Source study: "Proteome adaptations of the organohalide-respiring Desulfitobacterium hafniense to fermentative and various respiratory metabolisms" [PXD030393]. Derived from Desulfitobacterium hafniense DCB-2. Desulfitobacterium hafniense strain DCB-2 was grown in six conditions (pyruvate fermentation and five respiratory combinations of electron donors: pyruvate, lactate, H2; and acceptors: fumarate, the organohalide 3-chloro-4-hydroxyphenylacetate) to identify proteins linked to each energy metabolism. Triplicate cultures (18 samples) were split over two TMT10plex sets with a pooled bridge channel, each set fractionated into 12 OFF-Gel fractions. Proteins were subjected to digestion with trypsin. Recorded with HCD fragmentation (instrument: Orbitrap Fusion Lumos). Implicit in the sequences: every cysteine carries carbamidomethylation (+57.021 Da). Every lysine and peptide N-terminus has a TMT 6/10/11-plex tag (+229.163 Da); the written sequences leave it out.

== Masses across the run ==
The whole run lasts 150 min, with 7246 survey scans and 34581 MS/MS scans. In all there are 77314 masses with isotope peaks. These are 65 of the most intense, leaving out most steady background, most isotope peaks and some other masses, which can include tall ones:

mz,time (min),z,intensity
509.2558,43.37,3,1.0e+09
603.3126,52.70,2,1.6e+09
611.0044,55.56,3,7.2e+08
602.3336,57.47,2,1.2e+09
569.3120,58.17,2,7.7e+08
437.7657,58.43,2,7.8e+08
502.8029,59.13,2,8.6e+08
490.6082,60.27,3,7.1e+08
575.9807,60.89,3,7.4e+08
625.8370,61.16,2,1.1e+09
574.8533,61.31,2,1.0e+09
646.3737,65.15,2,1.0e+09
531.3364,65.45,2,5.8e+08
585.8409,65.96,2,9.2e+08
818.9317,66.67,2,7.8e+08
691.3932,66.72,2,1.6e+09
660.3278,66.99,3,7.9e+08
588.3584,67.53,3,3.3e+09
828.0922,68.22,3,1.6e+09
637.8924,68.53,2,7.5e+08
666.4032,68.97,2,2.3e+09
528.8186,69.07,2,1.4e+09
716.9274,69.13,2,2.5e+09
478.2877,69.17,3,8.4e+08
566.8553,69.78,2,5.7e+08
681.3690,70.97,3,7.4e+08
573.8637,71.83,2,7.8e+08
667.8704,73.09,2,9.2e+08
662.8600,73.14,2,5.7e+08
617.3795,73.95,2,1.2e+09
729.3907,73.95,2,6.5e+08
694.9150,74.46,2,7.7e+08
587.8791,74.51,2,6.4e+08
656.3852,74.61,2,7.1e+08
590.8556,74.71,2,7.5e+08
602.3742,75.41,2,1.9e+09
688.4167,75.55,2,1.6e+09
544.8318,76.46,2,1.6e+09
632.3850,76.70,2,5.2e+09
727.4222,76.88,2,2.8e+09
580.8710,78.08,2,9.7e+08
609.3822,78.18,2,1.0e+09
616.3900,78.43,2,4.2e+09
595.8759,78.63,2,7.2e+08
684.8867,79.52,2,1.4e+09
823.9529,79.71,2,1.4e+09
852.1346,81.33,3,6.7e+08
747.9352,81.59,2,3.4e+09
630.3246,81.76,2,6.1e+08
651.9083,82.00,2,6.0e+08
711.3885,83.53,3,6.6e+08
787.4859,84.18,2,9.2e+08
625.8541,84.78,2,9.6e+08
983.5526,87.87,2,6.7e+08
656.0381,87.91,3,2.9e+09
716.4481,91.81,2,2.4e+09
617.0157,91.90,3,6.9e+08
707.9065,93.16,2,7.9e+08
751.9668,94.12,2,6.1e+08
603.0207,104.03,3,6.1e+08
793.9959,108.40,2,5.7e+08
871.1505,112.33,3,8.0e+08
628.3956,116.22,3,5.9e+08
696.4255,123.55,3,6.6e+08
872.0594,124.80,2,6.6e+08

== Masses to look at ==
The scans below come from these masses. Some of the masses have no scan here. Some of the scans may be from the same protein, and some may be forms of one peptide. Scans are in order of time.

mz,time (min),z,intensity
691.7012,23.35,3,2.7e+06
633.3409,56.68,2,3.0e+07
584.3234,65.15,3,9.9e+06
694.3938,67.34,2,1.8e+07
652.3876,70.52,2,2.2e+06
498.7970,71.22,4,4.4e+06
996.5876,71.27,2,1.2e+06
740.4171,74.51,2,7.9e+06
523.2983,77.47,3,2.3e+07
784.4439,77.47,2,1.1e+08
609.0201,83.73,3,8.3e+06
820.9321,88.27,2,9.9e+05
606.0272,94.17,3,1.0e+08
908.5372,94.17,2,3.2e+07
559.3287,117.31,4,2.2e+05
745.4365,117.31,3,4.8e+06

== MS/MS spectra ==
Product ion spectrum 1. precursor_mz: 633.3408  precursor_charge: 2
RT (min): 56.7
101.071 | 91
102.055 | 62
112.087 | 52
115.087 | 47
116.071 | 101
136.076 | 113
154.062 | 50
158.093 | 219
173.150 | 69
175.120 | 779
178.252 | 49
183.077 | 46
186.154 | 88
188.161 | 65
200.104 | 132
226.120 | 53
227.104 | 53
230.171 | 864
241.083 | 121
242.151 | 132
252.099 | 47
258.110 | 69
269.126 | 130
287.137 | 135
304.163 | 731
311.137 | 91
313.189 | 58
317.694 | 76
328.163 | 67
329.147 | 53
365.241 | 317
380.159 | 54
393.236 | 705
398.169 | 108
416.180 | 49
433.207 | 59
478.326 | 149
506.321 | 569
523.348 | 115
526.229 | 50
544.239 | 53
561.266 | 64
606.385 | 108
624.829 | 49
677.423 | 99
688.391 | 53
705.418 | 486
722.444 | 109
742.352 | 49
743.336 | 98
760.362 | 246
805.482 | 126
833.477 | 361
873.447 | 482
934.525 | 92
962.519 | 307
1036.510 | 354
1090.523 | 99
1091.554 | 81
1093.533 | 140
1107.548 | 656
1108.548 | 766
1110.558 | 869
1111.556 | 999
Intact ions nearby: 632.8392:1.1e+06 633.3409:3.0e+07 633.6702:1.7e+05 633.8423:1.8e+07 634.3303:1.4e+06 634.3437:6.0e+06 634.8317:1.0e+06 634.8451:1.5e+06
Potential peptides: {"YIQAQEER": "very high"}
Source protein: Ferritin (Dhaf_2260, B8FST0)
Fragment assignments: 175.120 = y1 +R | 304.163 = y2 +E | 433.207 = y3 +E | 561.266 = y4 +Q | 760.362 = y6 +QA | 873.447 = y7 +I | 393.236 = b1 +Y | 506.321 = b2 +I | 705.418 = b4 +QA | 833.477 = b5 +Q | 962.519 = b6 +E | 1091.554 = b7 +E | 158.093 = y1-NH3 | 287.137 = y2-NH3 | 416.180 = y3-NH3 | 544.239 = y4-NH3 | 742.352 = y6-H2O | 743.336 = y6-NH3 | 688.391 = b4-NH3 | 365.241 = a1 | 478.326 = a2 | 606.385 = a3 | 677.423 = a4 | 805.482 = a5 | 934.525 = a6 | 624.829 = parent-NH3^2 | 200.104 = internal-QA | 242.151 = internal-IQ | 258.110 = internal-QE | 311.137 = internal-AQE-H2O | 313.189 = internal-IQA | 328.163 = internal-QAQ | 329.147 = internal-AQE | 101.071 = imm(Q) | 102.055 = imm(E) | 112.087 = imm(R-NH3) | 136.076 = imm(Y) | 230.171 = whole tag

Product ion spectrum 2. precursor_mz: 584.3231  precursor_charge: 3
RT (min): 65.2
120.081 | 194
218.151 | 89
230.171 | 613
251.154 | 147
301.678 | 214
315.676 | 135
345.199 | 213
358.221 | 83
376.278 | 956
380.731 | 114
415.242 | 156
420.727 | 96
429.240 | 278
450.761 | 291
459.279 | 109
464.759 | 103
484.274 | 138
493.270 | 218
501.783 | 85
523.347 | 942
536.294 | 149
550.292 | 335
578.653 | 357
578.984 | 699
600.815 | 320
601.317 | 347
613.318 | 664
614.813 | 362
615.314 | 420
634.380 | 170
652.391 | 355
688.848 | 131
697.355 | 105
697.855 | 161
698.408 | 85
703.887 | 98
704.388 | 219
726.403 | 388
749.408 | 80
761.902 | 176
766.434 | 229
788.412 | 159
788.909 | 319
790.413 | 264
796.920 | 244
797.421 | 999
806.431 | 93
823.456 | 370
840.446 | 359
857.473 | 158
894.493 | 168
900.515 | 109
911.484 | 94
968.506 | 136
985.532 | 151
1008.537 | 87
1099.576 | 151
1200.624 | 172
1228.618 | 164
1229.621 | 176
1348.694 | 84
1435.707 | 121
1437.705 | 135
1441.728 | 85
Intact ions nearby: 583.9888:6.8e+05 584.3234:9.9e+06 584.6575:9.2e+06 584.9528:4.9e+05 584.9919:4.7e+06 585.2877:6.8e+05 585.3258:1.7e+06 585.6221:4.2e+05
Potential peptides: {"DRELNAGNEFK": "very high"}
Source protein: DNA mismatch repair protein MutL (mutL, B8FWE6)
Fragment assignments: 376.278 = y1 +K | 523.347 = y2 +F | 652.391 = y3 +E | 766.434 = y4 +N | 823.456 = y5 +G | 894.493 = y6 +A | 1008.537 = y7 +N | 703.887 = y10^2 +REL | 345.199 = b1 +D | 251.154 = b2^2 +R | 315.676 = b3^2 +E | 857.473 = b5 +LN | 429.240 = b5^2 | 464.759 = b6^2 +A | 985.532 = b7 +G | 493.270 = b7^2 | 1099.576 = b8 +N | 550.292 = b8^2 | 1228.618 = b9 +E | 614.813 = b9^2 | 634.380 = y3-H2O | 749.408 = y4-NH3 | 806.431 = y5-NH3 | 484.274 = b2-NH3 | 613.318 = b3-NH3 | 726.403 = b4-NH3 | 840.446 = b5-NH3 | 420.727 = b5-NH3^2 | 911.484 = b6-NH3 | 968.506 = b7-NH3 | 1200.624 = a9 | 578.653 = parent-NH3^3 | 120.081 = imm(F) | 230.171 = whole tag | 578.984 = parent-NH3^3 isotope | 615.314 = b9^2 isotope | 1229.621 = b9 isotope

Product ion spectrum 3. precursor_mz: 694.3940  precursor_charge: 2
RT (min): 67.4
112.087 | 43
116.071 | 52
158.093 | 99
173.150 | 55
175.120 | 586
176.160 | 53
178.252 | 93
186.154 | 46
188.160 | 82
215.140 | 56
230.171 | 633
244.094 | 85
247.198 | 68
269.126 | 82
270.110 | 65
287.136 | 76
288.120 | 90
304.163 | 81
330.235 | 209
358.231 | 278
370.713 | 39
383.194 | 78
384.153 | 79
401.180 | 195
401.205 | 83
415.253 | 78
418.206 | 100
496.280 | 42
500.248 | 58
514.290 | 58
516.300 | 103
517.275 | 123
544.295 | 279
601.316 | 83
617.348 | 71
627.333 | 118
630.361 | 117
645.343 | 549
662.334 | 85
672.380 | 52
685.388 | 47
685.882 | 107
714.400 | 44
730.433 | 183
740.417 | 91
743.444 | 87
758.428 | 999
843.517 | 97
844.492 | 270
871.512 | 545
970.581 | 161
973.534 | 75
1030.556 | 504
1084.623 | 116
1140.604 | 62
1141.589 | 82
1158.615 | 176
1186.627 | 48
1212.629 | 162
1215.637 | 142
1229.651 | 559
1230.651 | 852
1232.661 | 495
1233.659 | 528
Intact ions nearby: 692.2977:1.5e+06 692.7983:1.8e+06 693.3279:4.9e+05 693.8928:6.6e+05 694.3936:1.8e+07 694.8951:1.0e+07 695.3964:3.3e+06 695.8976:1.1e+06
Potential peptides: {"QGETLIVNER": "very high"}
Source protein: DNA mismatch repair protein MutL (mutL, B8FWE6)
Fragment assignments: 175.120 = y1 +R | 304.163 = y2 +E | 418.206 = y3 +N | 517.275 = y4 +V | 630.361 = y5 +I | 743.444 = y6 +L | 844.492 = y7 +T | 973.534 = y8 +E | 1030.556 = y9 +G | 358.231 = b1 +Q | 415.253 = b2 +G | 544.295 = b3 +E | 645.343 = b4 +T | 758.428 = b5 +L | 871.512 = b6 +I | 970.581 = b7 +V | 1084.623 = b8 +N | 158.093 = y1-NH3 | 287.136 = y2-NH3 | 401.180 = y3-NH3 | 500.248 = y4-NH3 | 627.333 = b4-H2O | 740.417 = b5-H2O | 330.235 = a1 | 516.300 = a3 | 617.348 = a4 | 730.433 = a5 | 843.517 = a6 | 685.388 = parent-H2O^2 | 685.882 = parent-NH3^2 | 215.140 = internal-TL | 244.094 = internal-NE | 270.110 = internal-GET-H2O | 288.120 = internal-GET | 401.205 = internal-GETL | 112.087 = imm(R-NH3) | 230.171 = whole tag

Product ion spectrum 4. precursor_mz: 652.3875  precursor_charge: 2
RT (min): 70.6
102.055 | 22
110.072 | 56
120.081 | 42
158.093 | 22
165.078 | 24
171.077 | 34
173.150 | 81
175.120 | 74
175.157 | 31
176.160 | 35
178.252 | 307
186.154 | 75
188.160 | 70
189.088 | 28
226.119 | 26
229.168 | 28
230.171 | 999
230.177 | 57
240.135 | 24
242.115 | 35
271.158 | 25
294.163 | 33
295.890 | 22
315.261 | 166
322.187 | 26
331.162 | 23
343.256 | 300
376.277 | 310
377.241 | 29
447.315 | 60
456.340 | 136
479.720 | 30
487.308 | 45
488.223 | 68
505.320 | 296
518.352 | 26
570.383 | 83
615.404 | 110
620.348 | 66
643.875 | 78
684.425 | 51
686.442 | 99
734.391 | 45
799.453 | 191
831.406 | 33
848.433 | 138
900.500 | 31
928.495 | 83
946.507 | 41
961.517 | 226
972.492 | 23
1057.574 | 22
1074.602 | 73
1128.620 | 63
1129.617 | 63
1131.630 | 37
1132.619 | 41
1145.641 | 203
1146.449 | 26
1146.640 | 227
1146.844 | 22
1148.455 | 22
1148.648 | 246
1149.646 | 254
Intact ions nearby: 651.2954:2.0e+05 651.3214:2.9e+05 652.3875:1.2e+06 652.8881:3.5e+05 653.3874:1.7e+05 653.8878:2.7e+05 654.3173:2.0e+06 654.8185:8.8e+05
Potential peptides: {"LLNNDEK": "very high"}
Source protein: Ferritin (Dhaf_2260, B8FST0)
Fragment assignments: 376.277 = y1 +K | 505.320 = y2 +E | 620.348 = y3 +D | 734.391 = y4 +N | 848.433 = y5 +N | 961.517 = y6 +L | 343.256 = b1 +L | 456.340 = b2 +L | 570.383 = b3 +N | 684.425 = b4 +N | 799.453 = b5 +D | 928.495 = b6 +E | 487.308 = y2-H2O | 831.406 = y5-NH3 | 315.261 = a1 | 900.500 = a6 | 643.875 = parent-NH3^2 | 102.055 = imm(E) | 230.171 = whole tag

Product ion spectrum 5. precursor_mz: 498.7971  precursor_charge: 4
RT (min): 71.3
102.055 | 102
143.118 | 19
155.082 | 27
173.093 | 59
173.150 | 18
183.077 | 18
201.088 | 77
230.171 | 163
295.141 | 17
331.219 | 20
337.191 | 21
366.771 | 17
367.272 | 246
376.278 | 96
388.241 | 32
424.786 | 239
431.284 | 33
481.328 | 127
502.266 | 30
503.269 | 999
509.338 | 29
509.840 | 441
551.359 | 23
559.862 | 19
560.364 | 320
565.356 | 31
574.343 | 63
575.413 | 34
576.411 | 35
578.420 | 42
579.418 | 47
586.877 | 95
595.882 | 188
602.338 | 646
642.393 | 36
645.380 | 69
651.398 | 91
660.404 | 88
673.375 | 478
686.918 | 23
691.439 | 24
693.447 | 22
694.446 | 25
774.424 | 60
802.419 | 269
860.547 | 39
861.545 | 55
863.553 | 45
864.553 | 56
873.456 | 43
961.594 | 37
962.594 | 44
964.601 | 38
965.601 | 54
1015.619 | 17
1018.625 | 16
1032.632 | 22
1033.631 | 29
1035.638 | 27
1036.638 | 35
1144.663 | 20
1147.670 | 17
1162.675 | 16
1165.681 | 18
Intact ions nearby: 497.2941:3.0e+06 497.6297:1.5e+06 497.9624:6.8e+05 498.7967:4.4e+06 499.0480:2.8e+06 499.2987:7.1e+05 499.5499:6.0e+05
Potential peptides: {"TGDVAEATGIDKK": "very high"}
Source protein: MarR family transcriptional regulator (Dhaf_2006, B8FRC8)
Fragment assignments: 376.278 = y1 +K | 367.272 = y2^2 +K | 424.786 = y3^2 +D | 481.328 = y4^2 +I | 509.840 = y5^2 +G | 560.364 = y6^2 +T | 595.882 = y7^2 +A | 660.404 = y8^2 +E | 331.219 = b1 +T | 388.241 = b2 +G | 503.269 = b3 +D | 602.338 = b4 +V | 673.375 = b5 +A | 802.419 = b6 +E | 873.456 = b7 +A | 551.359 = y6-H2O^2 | 586.877 = y7-H2O^2 | 651.398 = y8-H2O^2 | 686.918 = y9-H2O^2 | 574.343 = a4 | 645.380 = a5 | 774.424 = a6 | 155.082 = internal-AT-H2O | 173.093 = internal-AT | 183.077 = internal-AE-H2O | 201.088 = internal-AE | 102.055 = imm(E) | 230.171 = whole tag

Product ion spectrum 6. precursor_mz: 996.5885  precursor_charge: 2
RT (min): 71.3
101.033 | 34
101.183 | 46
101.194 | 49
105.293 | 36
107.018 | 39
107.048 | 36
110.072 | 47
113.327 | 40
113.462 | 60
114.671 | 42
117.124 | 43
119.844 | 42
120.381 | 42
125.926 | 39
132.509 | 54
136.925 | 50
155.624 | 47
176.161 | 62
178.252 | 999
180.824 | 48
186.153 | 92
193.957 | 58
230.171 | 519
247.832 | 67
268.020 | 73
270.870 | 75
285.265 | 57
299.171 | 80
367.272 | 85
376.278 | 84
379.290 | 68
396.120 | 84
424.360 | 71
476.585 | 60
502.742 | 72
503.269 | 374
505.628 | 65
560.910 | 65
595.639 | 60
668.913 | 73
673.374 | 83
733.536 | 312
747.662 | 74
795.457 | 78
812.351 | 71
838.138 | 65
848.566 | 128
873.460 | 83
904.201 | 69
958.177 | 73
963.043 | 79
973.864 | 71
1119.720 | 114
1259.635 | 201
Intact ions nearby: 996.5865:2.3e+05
Same neutral mass as scan 5, in a different charge state and at about the same time. Shared peaks include that scan's b3, b5, b7 and y1.
Potential peptides: {"TGDVAEATGIDKK": "very high"}
Source protein: MarR family transcriptional regulator (Dhaf_2006, B8FRC8)
Fragment assignments: 376.278 = y1 +K | 733.536 = y2 +K | 848.566 = y3 +D | 1119.720 = y6 +TGI | 503.269 = b3 +TGD | 673.374 = b5 +VA | 873.460 = b7 +EA | 1259.635 = b11 | 230.171 = whole tag

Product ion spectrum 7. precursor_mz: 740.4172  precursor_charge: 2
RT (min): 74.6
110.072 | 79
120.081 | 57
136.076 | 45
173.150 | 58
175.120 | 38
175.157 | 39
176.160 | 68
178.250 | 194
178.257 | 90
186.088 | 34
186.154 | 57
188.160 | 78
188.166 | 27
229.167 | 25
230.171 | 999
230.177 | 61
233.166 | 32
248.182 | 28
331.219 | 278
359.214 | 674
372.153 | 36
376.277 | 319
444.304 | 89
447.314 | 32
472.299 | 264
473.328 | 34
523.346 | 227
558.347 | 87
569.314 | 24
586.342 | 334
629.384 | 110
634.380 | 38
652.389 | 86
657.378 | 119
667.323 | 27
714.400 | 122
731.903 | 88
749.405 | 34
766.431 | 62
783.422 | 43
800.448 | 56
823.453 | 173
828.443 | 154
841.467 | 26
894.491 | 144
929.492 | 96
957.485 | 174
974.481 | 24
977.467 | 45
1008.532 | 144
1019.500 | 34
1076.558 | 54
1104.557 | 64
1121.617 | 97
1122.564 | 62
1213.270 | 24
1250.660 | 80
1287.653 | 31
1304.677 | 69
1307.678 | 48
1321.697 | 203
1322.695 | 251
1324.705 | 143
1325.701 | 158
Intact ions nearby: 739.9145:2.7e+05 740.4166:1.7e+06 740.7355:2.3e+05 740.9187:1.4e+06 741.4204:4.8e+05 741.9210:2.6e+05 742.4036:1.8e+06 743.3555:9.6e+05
Against scan 2, this peptide measures about 271.13 Da lighter. Shared peaks include scan 2's y1, y2, y3, y4, y5, y6 and y7. Moved by the same mass: that scan's b5 to 586.342 (b3 here), b7 to 714.400 (b5 here), b8 to 828.443 (b6 here), b9 to 957.485 (b7 here).
Potential peptides: {"ELNAGNEFK": "very high"}
Source protein: DNA mismatch repair protein MutL (mutL, B8FWE6)
Fragment assignments: 376.277 = y1 +K | 523.346 = y2 +F | 652.389 = y3 +E | 766.431 = y4 +N | 823.453 = y5 +G | 894.491 = y6 +A | 1008.532 = y7 +N | 1121.617 = y8 +L | 359.214 = b1 +E | 472.299 = b2 +L | 586.342 = b3 +N | 657.378 = b4 +A | 714.400 = b5 +G | 828.443 = b6 +N | 957.485 = b7 +E | 1104.557 = b8 +F | 634.380 = y3-H2O | 749.405 = y4-NH3 | 569.314 = b3-NH3 | 331.219 = a1 | 444.304 = a2 | 558.347 = a3 | 629.384 = a4 | 800.448 = a6 | 929.492 = a7 | 1076.558 = a8 | 731.903 = parent-NH3^2 | 186.088 = internal-NA | 372.153 = internal-AGNE | 120.081 = imm(F) | 230.171 = whole tag

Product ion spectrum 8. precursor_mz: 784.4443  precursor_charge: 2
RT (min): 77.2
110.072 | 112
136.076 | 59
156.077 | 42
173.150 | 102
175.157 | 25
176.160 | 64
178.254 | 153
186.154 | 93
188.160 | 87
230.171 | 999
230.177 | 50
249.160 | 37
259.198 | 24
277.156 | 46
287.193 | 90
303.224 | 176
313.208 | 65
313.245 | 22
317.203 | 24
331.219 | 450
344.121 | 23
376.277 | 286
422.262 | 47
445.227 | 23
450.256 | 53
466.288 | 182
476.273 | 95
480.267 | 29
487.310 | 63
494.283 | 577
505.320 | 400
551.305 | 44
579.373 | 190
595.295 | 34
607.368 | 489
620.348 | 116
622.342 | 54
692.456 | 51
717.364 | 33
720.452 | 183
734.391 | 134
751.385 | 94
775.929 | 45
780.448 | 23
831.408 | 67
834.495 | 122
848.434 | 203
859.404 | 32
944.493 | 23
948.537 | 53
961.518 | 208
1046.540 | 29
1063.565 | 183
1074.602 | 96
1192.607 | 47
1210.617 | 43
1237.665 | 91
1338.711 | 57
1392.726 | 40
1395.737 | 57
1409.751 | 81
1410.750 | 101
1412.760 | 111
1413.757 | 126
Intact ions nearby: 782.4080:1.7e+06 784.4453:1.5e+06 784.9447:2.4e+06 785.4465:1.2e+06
Against scan 4, this peptide measures about 264.11 Da heavier. The peaks in common include scan 4's y1, y2, y3, y4, y5 and y6. Shifted by that mass: that scan's b1 to 607.368 (b3 here), b2 to 720.452 (b4 here), b3 to 834.495 (b5 here), b4 to 948.537 (b6 here), b5 to 1063.565 (b7 here).
Potential peptides: {"TYLLNNDEK": "very high"}
Source protein: Ferritin (Dhaf_2260, B8FST0)
Fragment assignments: 376.277 = y1 +K | 505.320 = y2 +E | 620.348 = y3 +D | 734.391 = y4 +N | 848.434 = y5 +N | 961.518 = y6 +L | 1074.602 = y7 +L | 1237.665 = y8 +Y | 331.219 = b1 +T | 494.283 = b2 +Y | 607.368 = b3 +L | 720.452 = b4 +L | 834.495 = b5 +N | 948.537 = b6 +N | 1063.565 = b7 +D | 1192.607 = b8 +E | 487.310 = y2-H2O | 717.364 = y4-NH3 | 831.408 = y5-NH3 | 944.493 = y6-NH3 | 476.273 = b2-H2O | 1046.540 = b7-NH3 | 303.224 = a1 | 466.288 = a2 | 579.373 = a3 | 692.456 = a4 | 775.929 = parent-NH3^2 | 249.160 = internal-YL-CO | 277.156 = internal-YL | 344.121 = internal-NND | 136.076 = imm(Y) | 230.171 = whole tag

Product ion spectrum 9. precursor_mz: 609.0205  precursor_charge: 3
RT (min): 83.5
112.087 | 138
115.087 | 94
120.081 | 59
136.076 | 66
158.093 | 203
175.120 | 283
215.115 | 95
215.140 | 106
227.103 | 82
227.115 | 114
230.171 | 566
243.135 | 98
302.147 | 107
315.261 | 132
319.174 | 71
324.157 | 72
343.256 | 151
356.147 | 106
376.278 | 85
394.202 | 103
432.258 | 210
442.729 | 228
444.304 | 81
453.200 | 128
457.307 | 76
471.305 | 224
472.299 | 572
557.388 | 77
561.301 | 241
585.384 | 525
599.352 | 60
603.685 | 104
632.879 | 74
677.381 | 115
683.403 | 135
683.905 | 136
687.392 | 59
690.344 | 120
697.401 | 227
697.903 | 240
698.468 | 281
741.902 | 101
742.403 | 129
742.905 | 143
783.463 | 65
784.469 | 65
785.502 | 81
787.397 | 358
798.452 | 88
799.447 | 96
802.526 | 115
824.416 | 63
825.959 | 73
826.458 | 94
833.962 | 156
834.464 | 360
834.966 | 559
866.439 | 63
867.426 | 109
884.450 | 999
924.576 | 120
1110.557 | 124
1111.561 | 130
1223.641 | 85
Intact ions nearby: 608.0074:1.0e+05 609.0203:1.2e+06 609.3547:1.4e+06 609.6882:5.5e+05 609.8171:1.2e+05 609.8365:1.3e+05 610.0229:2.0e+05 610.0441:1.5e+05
Potential peptides: {"LEIISRPPEEISGR": "very high"}
Source protein: DNA mismatch repair protein MutL (mutL, B8FWE6)
Fragment assignments: 175.120 = y1 +R | 319.174 = y3 +SG | 432.258 = y4 +I | 561.301 = y5 +E | 690.344 = y6 +E | 787.397 = y7 +P | 394.202 = y7^2 | 884.450 = y8 +P | 442.729 = y8^2 | 677.381 = y12^2 | 741.902 = y13^2 +E | 343.256 = b1 +L | 472.299 = b2 +E | 585.384 = b3 +I | 698.468 = b4 +I | 785.502 = b5 +S | 471.305 = b6^2 +R | 632.879 = b9^2 +PPE | 697.401 = b10^2 +E | 158.093 = y1-NH3 | 215.115 = y2-NH3 | 302.147 = y3-NH3 | 866.439 = y8-H2O | 867.426 = y8-NH3 | 1110.557 = y10-NH3 | 1223.641 = y11-NH3 | 924.576 = b6-NH3 | 315.261 = a1 | 444.304 = a2 | 557.388 = a3 | 215.140 = internal-EI-CO | 227.103 = internal-PE | 243.135 = internal-EI | 324.157 = internal-PPE | 356.147 = internal-PEE | 453.200 = internal-PPEE | 112.087 = imm(R-NH3) | 230.171 = whole tag | 697.903 = b10^2 isotope | 742.403 = y13^2 isotope | 742.905 = y13^2 2nd isotope | 1111.561 = y10-NH3 isotope

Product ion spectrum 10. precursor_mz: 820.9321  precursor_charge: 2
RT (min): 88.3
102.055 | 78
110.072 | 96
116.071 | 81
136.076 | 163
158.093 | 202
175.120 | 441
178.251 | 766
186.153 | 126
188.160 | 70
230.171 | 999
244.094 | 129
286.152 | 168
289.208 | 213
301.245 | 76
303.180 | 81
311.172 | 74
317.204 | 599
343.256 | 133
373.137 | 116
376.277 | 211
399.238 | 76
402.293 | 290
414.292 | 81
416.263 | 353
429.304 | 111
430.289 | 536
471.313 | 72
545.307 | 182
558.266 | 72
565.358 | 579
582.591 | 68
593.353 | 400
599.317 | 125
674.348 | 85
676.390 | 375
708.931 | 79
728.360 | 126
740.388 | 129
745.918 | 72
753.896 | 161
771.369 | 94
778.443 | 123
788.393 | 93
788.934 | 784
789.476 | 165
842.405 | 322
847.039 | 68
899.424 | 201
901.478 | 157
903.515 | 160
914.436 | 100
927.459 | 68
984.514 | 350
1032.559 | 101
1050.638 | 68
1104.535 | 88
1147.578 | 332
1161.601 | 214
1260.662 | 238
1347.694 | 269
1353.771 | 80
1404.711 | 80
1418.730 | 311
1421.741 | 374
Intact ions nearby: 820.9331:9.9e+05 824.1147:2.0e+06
Potential peptides: {"SLYM[Oxidation]LNQ[Deamidated]ELGAR": "very high"}
Source protein: Ferritin (Dhaf_2260, B8FST0)
Fragment assignments: 175.120 = y1 +R | 303.180 = y3 +GA | 416.263 = y4 +L | 545.307 = y5 +E | 674.348 = y6 +Q[Deamidated] | 788.393 = y7 +N | 901.478 = y8 +L | 317.204 = b1 +S | 430.289 = b2 +L | 593.353 = b3 +Y | 740.388 = b4 +M[Oxidation] | 158.093 = y1-NH3 | 286.152 = y3-NH3 | 399.238 = y4-NH3 | 771.369 = y7-NH3 | 984.514 = y9-CH4SO | 1147.578 = y10-CH4SO | 1260.662 = y11-CH4SO | 676.390 = b4-CH4SO | 789.476 = b5-CH4SO | 903.515 = b6-CH4SO | 1032.559 = b7-CH4SO | 1161.601 = b8-CH4SO | 289.208 = a1 | 402.293 = a2 | 565.358 = a3 | 788.934 = parent-CH4SO^2 | 373.137 = internal-NQ[Deamidated]E | 102.055 = imm(E) | 136.076 = imm(Y) | 230.171 = whole tag

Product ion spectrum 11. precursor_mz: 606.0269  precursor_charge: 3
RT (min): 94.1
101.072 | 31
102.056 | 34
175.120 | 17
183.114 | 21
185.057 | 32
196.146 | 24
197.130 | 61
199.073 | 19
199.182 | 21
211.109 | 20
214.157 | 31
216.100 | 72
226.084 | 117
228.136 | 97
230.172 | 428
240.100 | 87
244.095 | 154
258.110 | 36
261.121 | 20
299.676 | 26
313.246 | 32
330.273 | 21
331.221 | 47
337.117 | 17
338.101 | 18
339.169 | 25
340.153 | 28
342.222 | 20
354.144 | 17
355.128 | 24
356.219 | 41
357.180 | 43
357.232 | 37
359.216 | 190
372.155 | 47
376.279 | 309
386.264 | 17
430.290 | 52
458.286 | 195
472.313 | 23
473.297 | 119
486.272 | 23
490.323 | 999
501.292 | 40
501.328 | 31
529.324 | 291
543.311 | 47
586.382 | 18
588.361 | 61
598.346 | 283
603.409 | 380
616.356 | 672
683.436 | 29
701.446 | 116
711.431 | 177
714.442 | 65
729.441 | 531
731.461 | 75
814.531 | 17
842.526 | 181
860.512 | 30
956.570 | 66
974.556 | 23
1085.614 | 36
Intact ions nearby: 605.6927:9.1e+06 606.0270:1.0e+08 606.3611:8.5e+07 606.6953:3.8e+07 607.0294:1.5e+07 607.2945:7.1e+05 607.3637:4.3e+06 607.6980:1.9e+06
Potential peptides: {"EVASLLNEQINK": "very high"}
Source protein: Ferritin (Dhaf_2260, B8FST0)
Fragment assignments: 376.279 = y1 +K | 490.323 = y2 +N | 603.409 = y3 +I | 731.461 = y4 +Q | 860.512 = y5 +E | 974.556 = y6 +N | 359.216 = b1 +E | 458.286 = b2 +V | 529.324 = b3 +A | 616.356 = b4 +S | 729.441 = b5 +L | 842.526 = b6 +L | 956.570 = b7 +N | 1085.614 = b8 +E | 472.313 = y2-H2O | 473.297 = y2-NH3 | 586.382 = y3-NH3 | 714.442 = y4-NH3 | 598.346 = b4-H2O | 711.431 = b5-H2O | 331.221 = a1 | 430.290 = a2 | 501.328 = a3 | 588.361 = a4 | 701.446 = a5 | 814.531 = a6 | 216.100 = internal-NE-CO | 226.084 = internal-NE-H2O | 228.136 = internal-LN | 240.100 = internal-EQ-H2O | 244.095 = internal-NE | 258.110 = internal-EQ | 339.169 = internal-LNE-H2O | 354.144 = internal-NEQ-H2O | 357.180 = internal-LNE | 372.155 = internal-NEQ | 101.072 = imm(Q) | 102.056 = imm(E) | 230.172 = whole tag

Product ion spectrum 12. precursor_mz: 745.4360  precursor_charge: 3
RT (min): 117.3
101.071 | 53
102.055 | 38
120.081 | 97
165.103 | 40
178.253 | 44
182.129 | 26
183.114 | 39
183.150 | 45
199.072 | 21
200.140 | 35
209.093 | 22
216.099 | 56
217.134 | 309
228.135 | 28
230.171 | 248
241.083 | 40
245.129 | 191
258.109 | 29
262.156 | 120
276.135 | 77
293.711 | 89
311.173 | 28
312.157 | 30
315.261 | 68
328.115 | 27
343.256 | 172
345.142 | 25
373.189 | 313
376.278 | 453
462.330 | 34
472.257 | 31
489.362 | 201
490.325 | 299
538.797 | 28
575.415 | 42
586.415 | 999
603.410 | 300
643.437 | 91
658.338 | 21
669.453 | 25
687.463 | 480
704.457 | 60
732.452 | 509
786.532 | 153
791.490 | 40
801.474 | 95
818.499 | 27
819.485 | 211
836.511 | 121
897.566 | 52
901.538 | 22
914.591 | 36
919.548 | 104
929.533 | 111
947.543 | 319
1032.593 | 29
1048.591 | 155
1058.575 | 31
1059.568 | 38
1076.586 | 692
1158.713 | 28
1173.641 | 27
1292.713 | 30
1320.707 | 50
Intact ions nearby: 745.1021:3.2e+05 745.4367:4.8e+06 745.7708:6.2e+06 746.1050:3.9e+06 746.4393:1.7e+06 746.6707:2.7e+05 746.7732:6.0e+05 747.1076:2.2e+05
Potential peptides: {"LFLESQEPFQVTPLK": "low", "IFLESQEPFQVTPLK": "low"}
Source protein: DNA mismatch repair protein MutL (mutL, B8FWE6)
Fragment assignments, taking the likeliest candidate: 376.278 = y1 +K | 489.362 = y2 +L | 586.415 = y3 +P | 293.711 = y3^2 | 687.463 = y4 +T | 786.532 = y5 +V | 914.591 = y6 +Q | 1158.713 = y8 +PF | 343.256 = b1 +L | 490.325 = b2 +F | 603.410 = b3 +L | 732.452 = b4 +E | 819.485 = b5 +S | 947.543 = b6 +Q | 1076.586 = b7 +E | 1173.641 = b8 +P | 1320.707 = b9 +F | 669.453 = y4-H2O | 897.566 = y6-NH3 | 801.474 = b5-H2O | 929.533 = b6-H2O | 1058.575 = b7-H2O | 1059.568 = b7-NH3 | 315.261 = a1 | 462.330 = a2 | 575.415 = a3 | 704.457 = a4 | 791.490 = a5 | 919.548 = a6 | 1048.591 = a7 | 1292.713 = a9 | 200.140 = internal-QV-CO | 216.099 = internal-SQ | 217.134 = internal-PF-CO | 228.135 = internal-QV | 245.129 = internal-PF | 258.109 = internal-QE | 276.135 = internal-FQ | 345.142 = internal-ESQ | 373.189 = internal-PFQ | 472.257 = internal-PFQV | 101.071 = imm(Q) | 102.055 = imm(E) | 120.081 = imm(F) | 230.171 = whole tag

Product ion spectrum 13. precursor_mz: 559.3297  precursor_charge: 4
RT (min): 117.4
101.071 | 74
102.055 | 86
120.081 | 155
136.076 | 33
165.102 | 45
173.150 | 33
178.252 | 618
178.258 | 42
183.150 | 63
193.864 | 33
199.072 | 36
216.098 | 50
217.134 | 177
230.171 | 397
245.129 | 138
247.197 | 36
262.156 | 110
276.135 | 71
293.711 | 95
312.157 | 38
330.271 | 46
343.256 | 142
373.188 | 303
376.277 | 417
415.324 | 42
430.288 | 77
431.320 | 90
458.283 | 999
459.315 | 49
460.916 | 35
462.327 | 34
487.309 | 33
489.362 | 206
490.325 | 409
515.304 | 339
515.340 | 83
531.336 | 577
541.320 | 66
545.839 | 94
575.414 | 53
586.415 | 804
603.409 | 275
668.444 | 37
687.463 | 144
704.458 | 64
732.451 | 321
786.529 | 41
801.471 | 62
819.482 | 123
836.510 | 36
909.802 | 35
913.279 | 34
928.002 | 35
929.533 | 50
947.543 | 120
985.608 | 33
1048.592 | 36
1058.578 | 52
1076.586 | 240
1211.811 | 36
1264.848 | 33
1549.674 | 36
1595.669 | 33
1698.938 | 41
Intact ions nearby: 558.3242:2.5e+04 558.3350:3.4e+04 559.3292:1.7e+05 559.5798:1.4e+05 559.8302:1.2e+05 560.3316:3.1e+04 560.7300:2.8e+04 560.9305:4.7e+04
Potential peptides: {"LFLESQEPFQVTPLK": "low", "IFLESQEPFQVTPLK": "low"}
Source protein: DNA mismatch repair protein MutL (mutL, B8FWE6)
Fragment assignments, taking the likeliest candidate: 376.277 = y1 +K | 489.362 = y2 +L | 586.415 = y3 +P | 293.711 = y3^2 | 687.463 = y4 +T | 786.529 = y5 +V | 531.336 = y7^2 +FQ | 343.256 = b1 +L | 490.325 = b2 +F | 603.409 = b3 +L | 732.451 = b4 +E | 819.482 = b5 +S | 947.543 = b6 +Q | 1076.586 = b7 +E | 801.471 = b5-H2O | 929.533 = b6-H2O | 1058.578 = b7-H2O | 462.327 = a2 | 575.414 = a3 | 704.458 = a4 | 1048.592 = a7 | 216.098 = internal-SQ | 217.134 = internal-PF-CO | 245.129 = internal-PF | 276.135 = internal-FQ | 373.188 = internal-PFQ | 101.071 = imm(Q) | 102.055 = imm(E) | 120.081 = imm(F) | 230.171 = whole tag

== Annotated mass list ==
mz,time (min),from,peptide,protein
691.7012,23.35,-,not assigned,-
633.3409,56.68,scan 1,YIQAQEER,Ferritin (B8FST0)
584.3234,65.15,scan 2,DRELNAGNEFK,mutL
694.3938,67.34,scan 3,QGETLIVNER,mutL
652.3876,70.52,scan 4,LLNNDEK,Ferritin (B8FST0)
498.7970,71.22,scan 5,TGDVAEATGIDKK,MarR family transcriptional regulator (B8FRC8)
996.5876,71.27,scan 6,TGDVAEATGIDKK,MarR family transcriptional regulator (B8FRC8)
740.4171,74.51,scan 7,ELNAGNEFK,mutL
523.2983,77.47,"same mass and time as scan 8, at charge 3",TYLLNNDEK,Ferritin (B8FST0)
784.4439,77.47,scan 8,TYLLNNDEK,Ferritin (B8FST0)
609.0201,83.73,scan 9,LEIISRPPEEISGR,mutL
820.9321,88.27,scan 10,SLYM[Oxidation]LNQ[Deamidated]ELGAR,Ferritin (B8FST0)
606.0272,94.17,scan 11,EVASLLNEQINK,Ferritin (B8FST0)
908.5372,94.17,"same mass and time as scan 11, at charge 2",EVASLLNEQINK,Ferritin (B8FST0)
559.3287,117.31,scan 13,LFLESQEPFQVTPLK (I or L uncertain),mutL
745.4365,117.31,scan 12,LFLESQEPFQVTPLK (I or L uncertain),mutL

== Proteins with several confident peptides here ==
- Scans 1, 4, 8, 10 and 11: 5 peptides of Ferritin (Dhaf_2260, B8FST0). These scans cover residues 5-16, 44-51, 59-67 and 150-161 of its 170 residues.
- Scans 2, 3, 7, 9, 12 and 13: 5 peptides of DNA mismatch repair protein MutL (mutL, B8FWE6). These scans cover residues 110-123, 249-258, 403-413 and 447-461 of its 730 residues.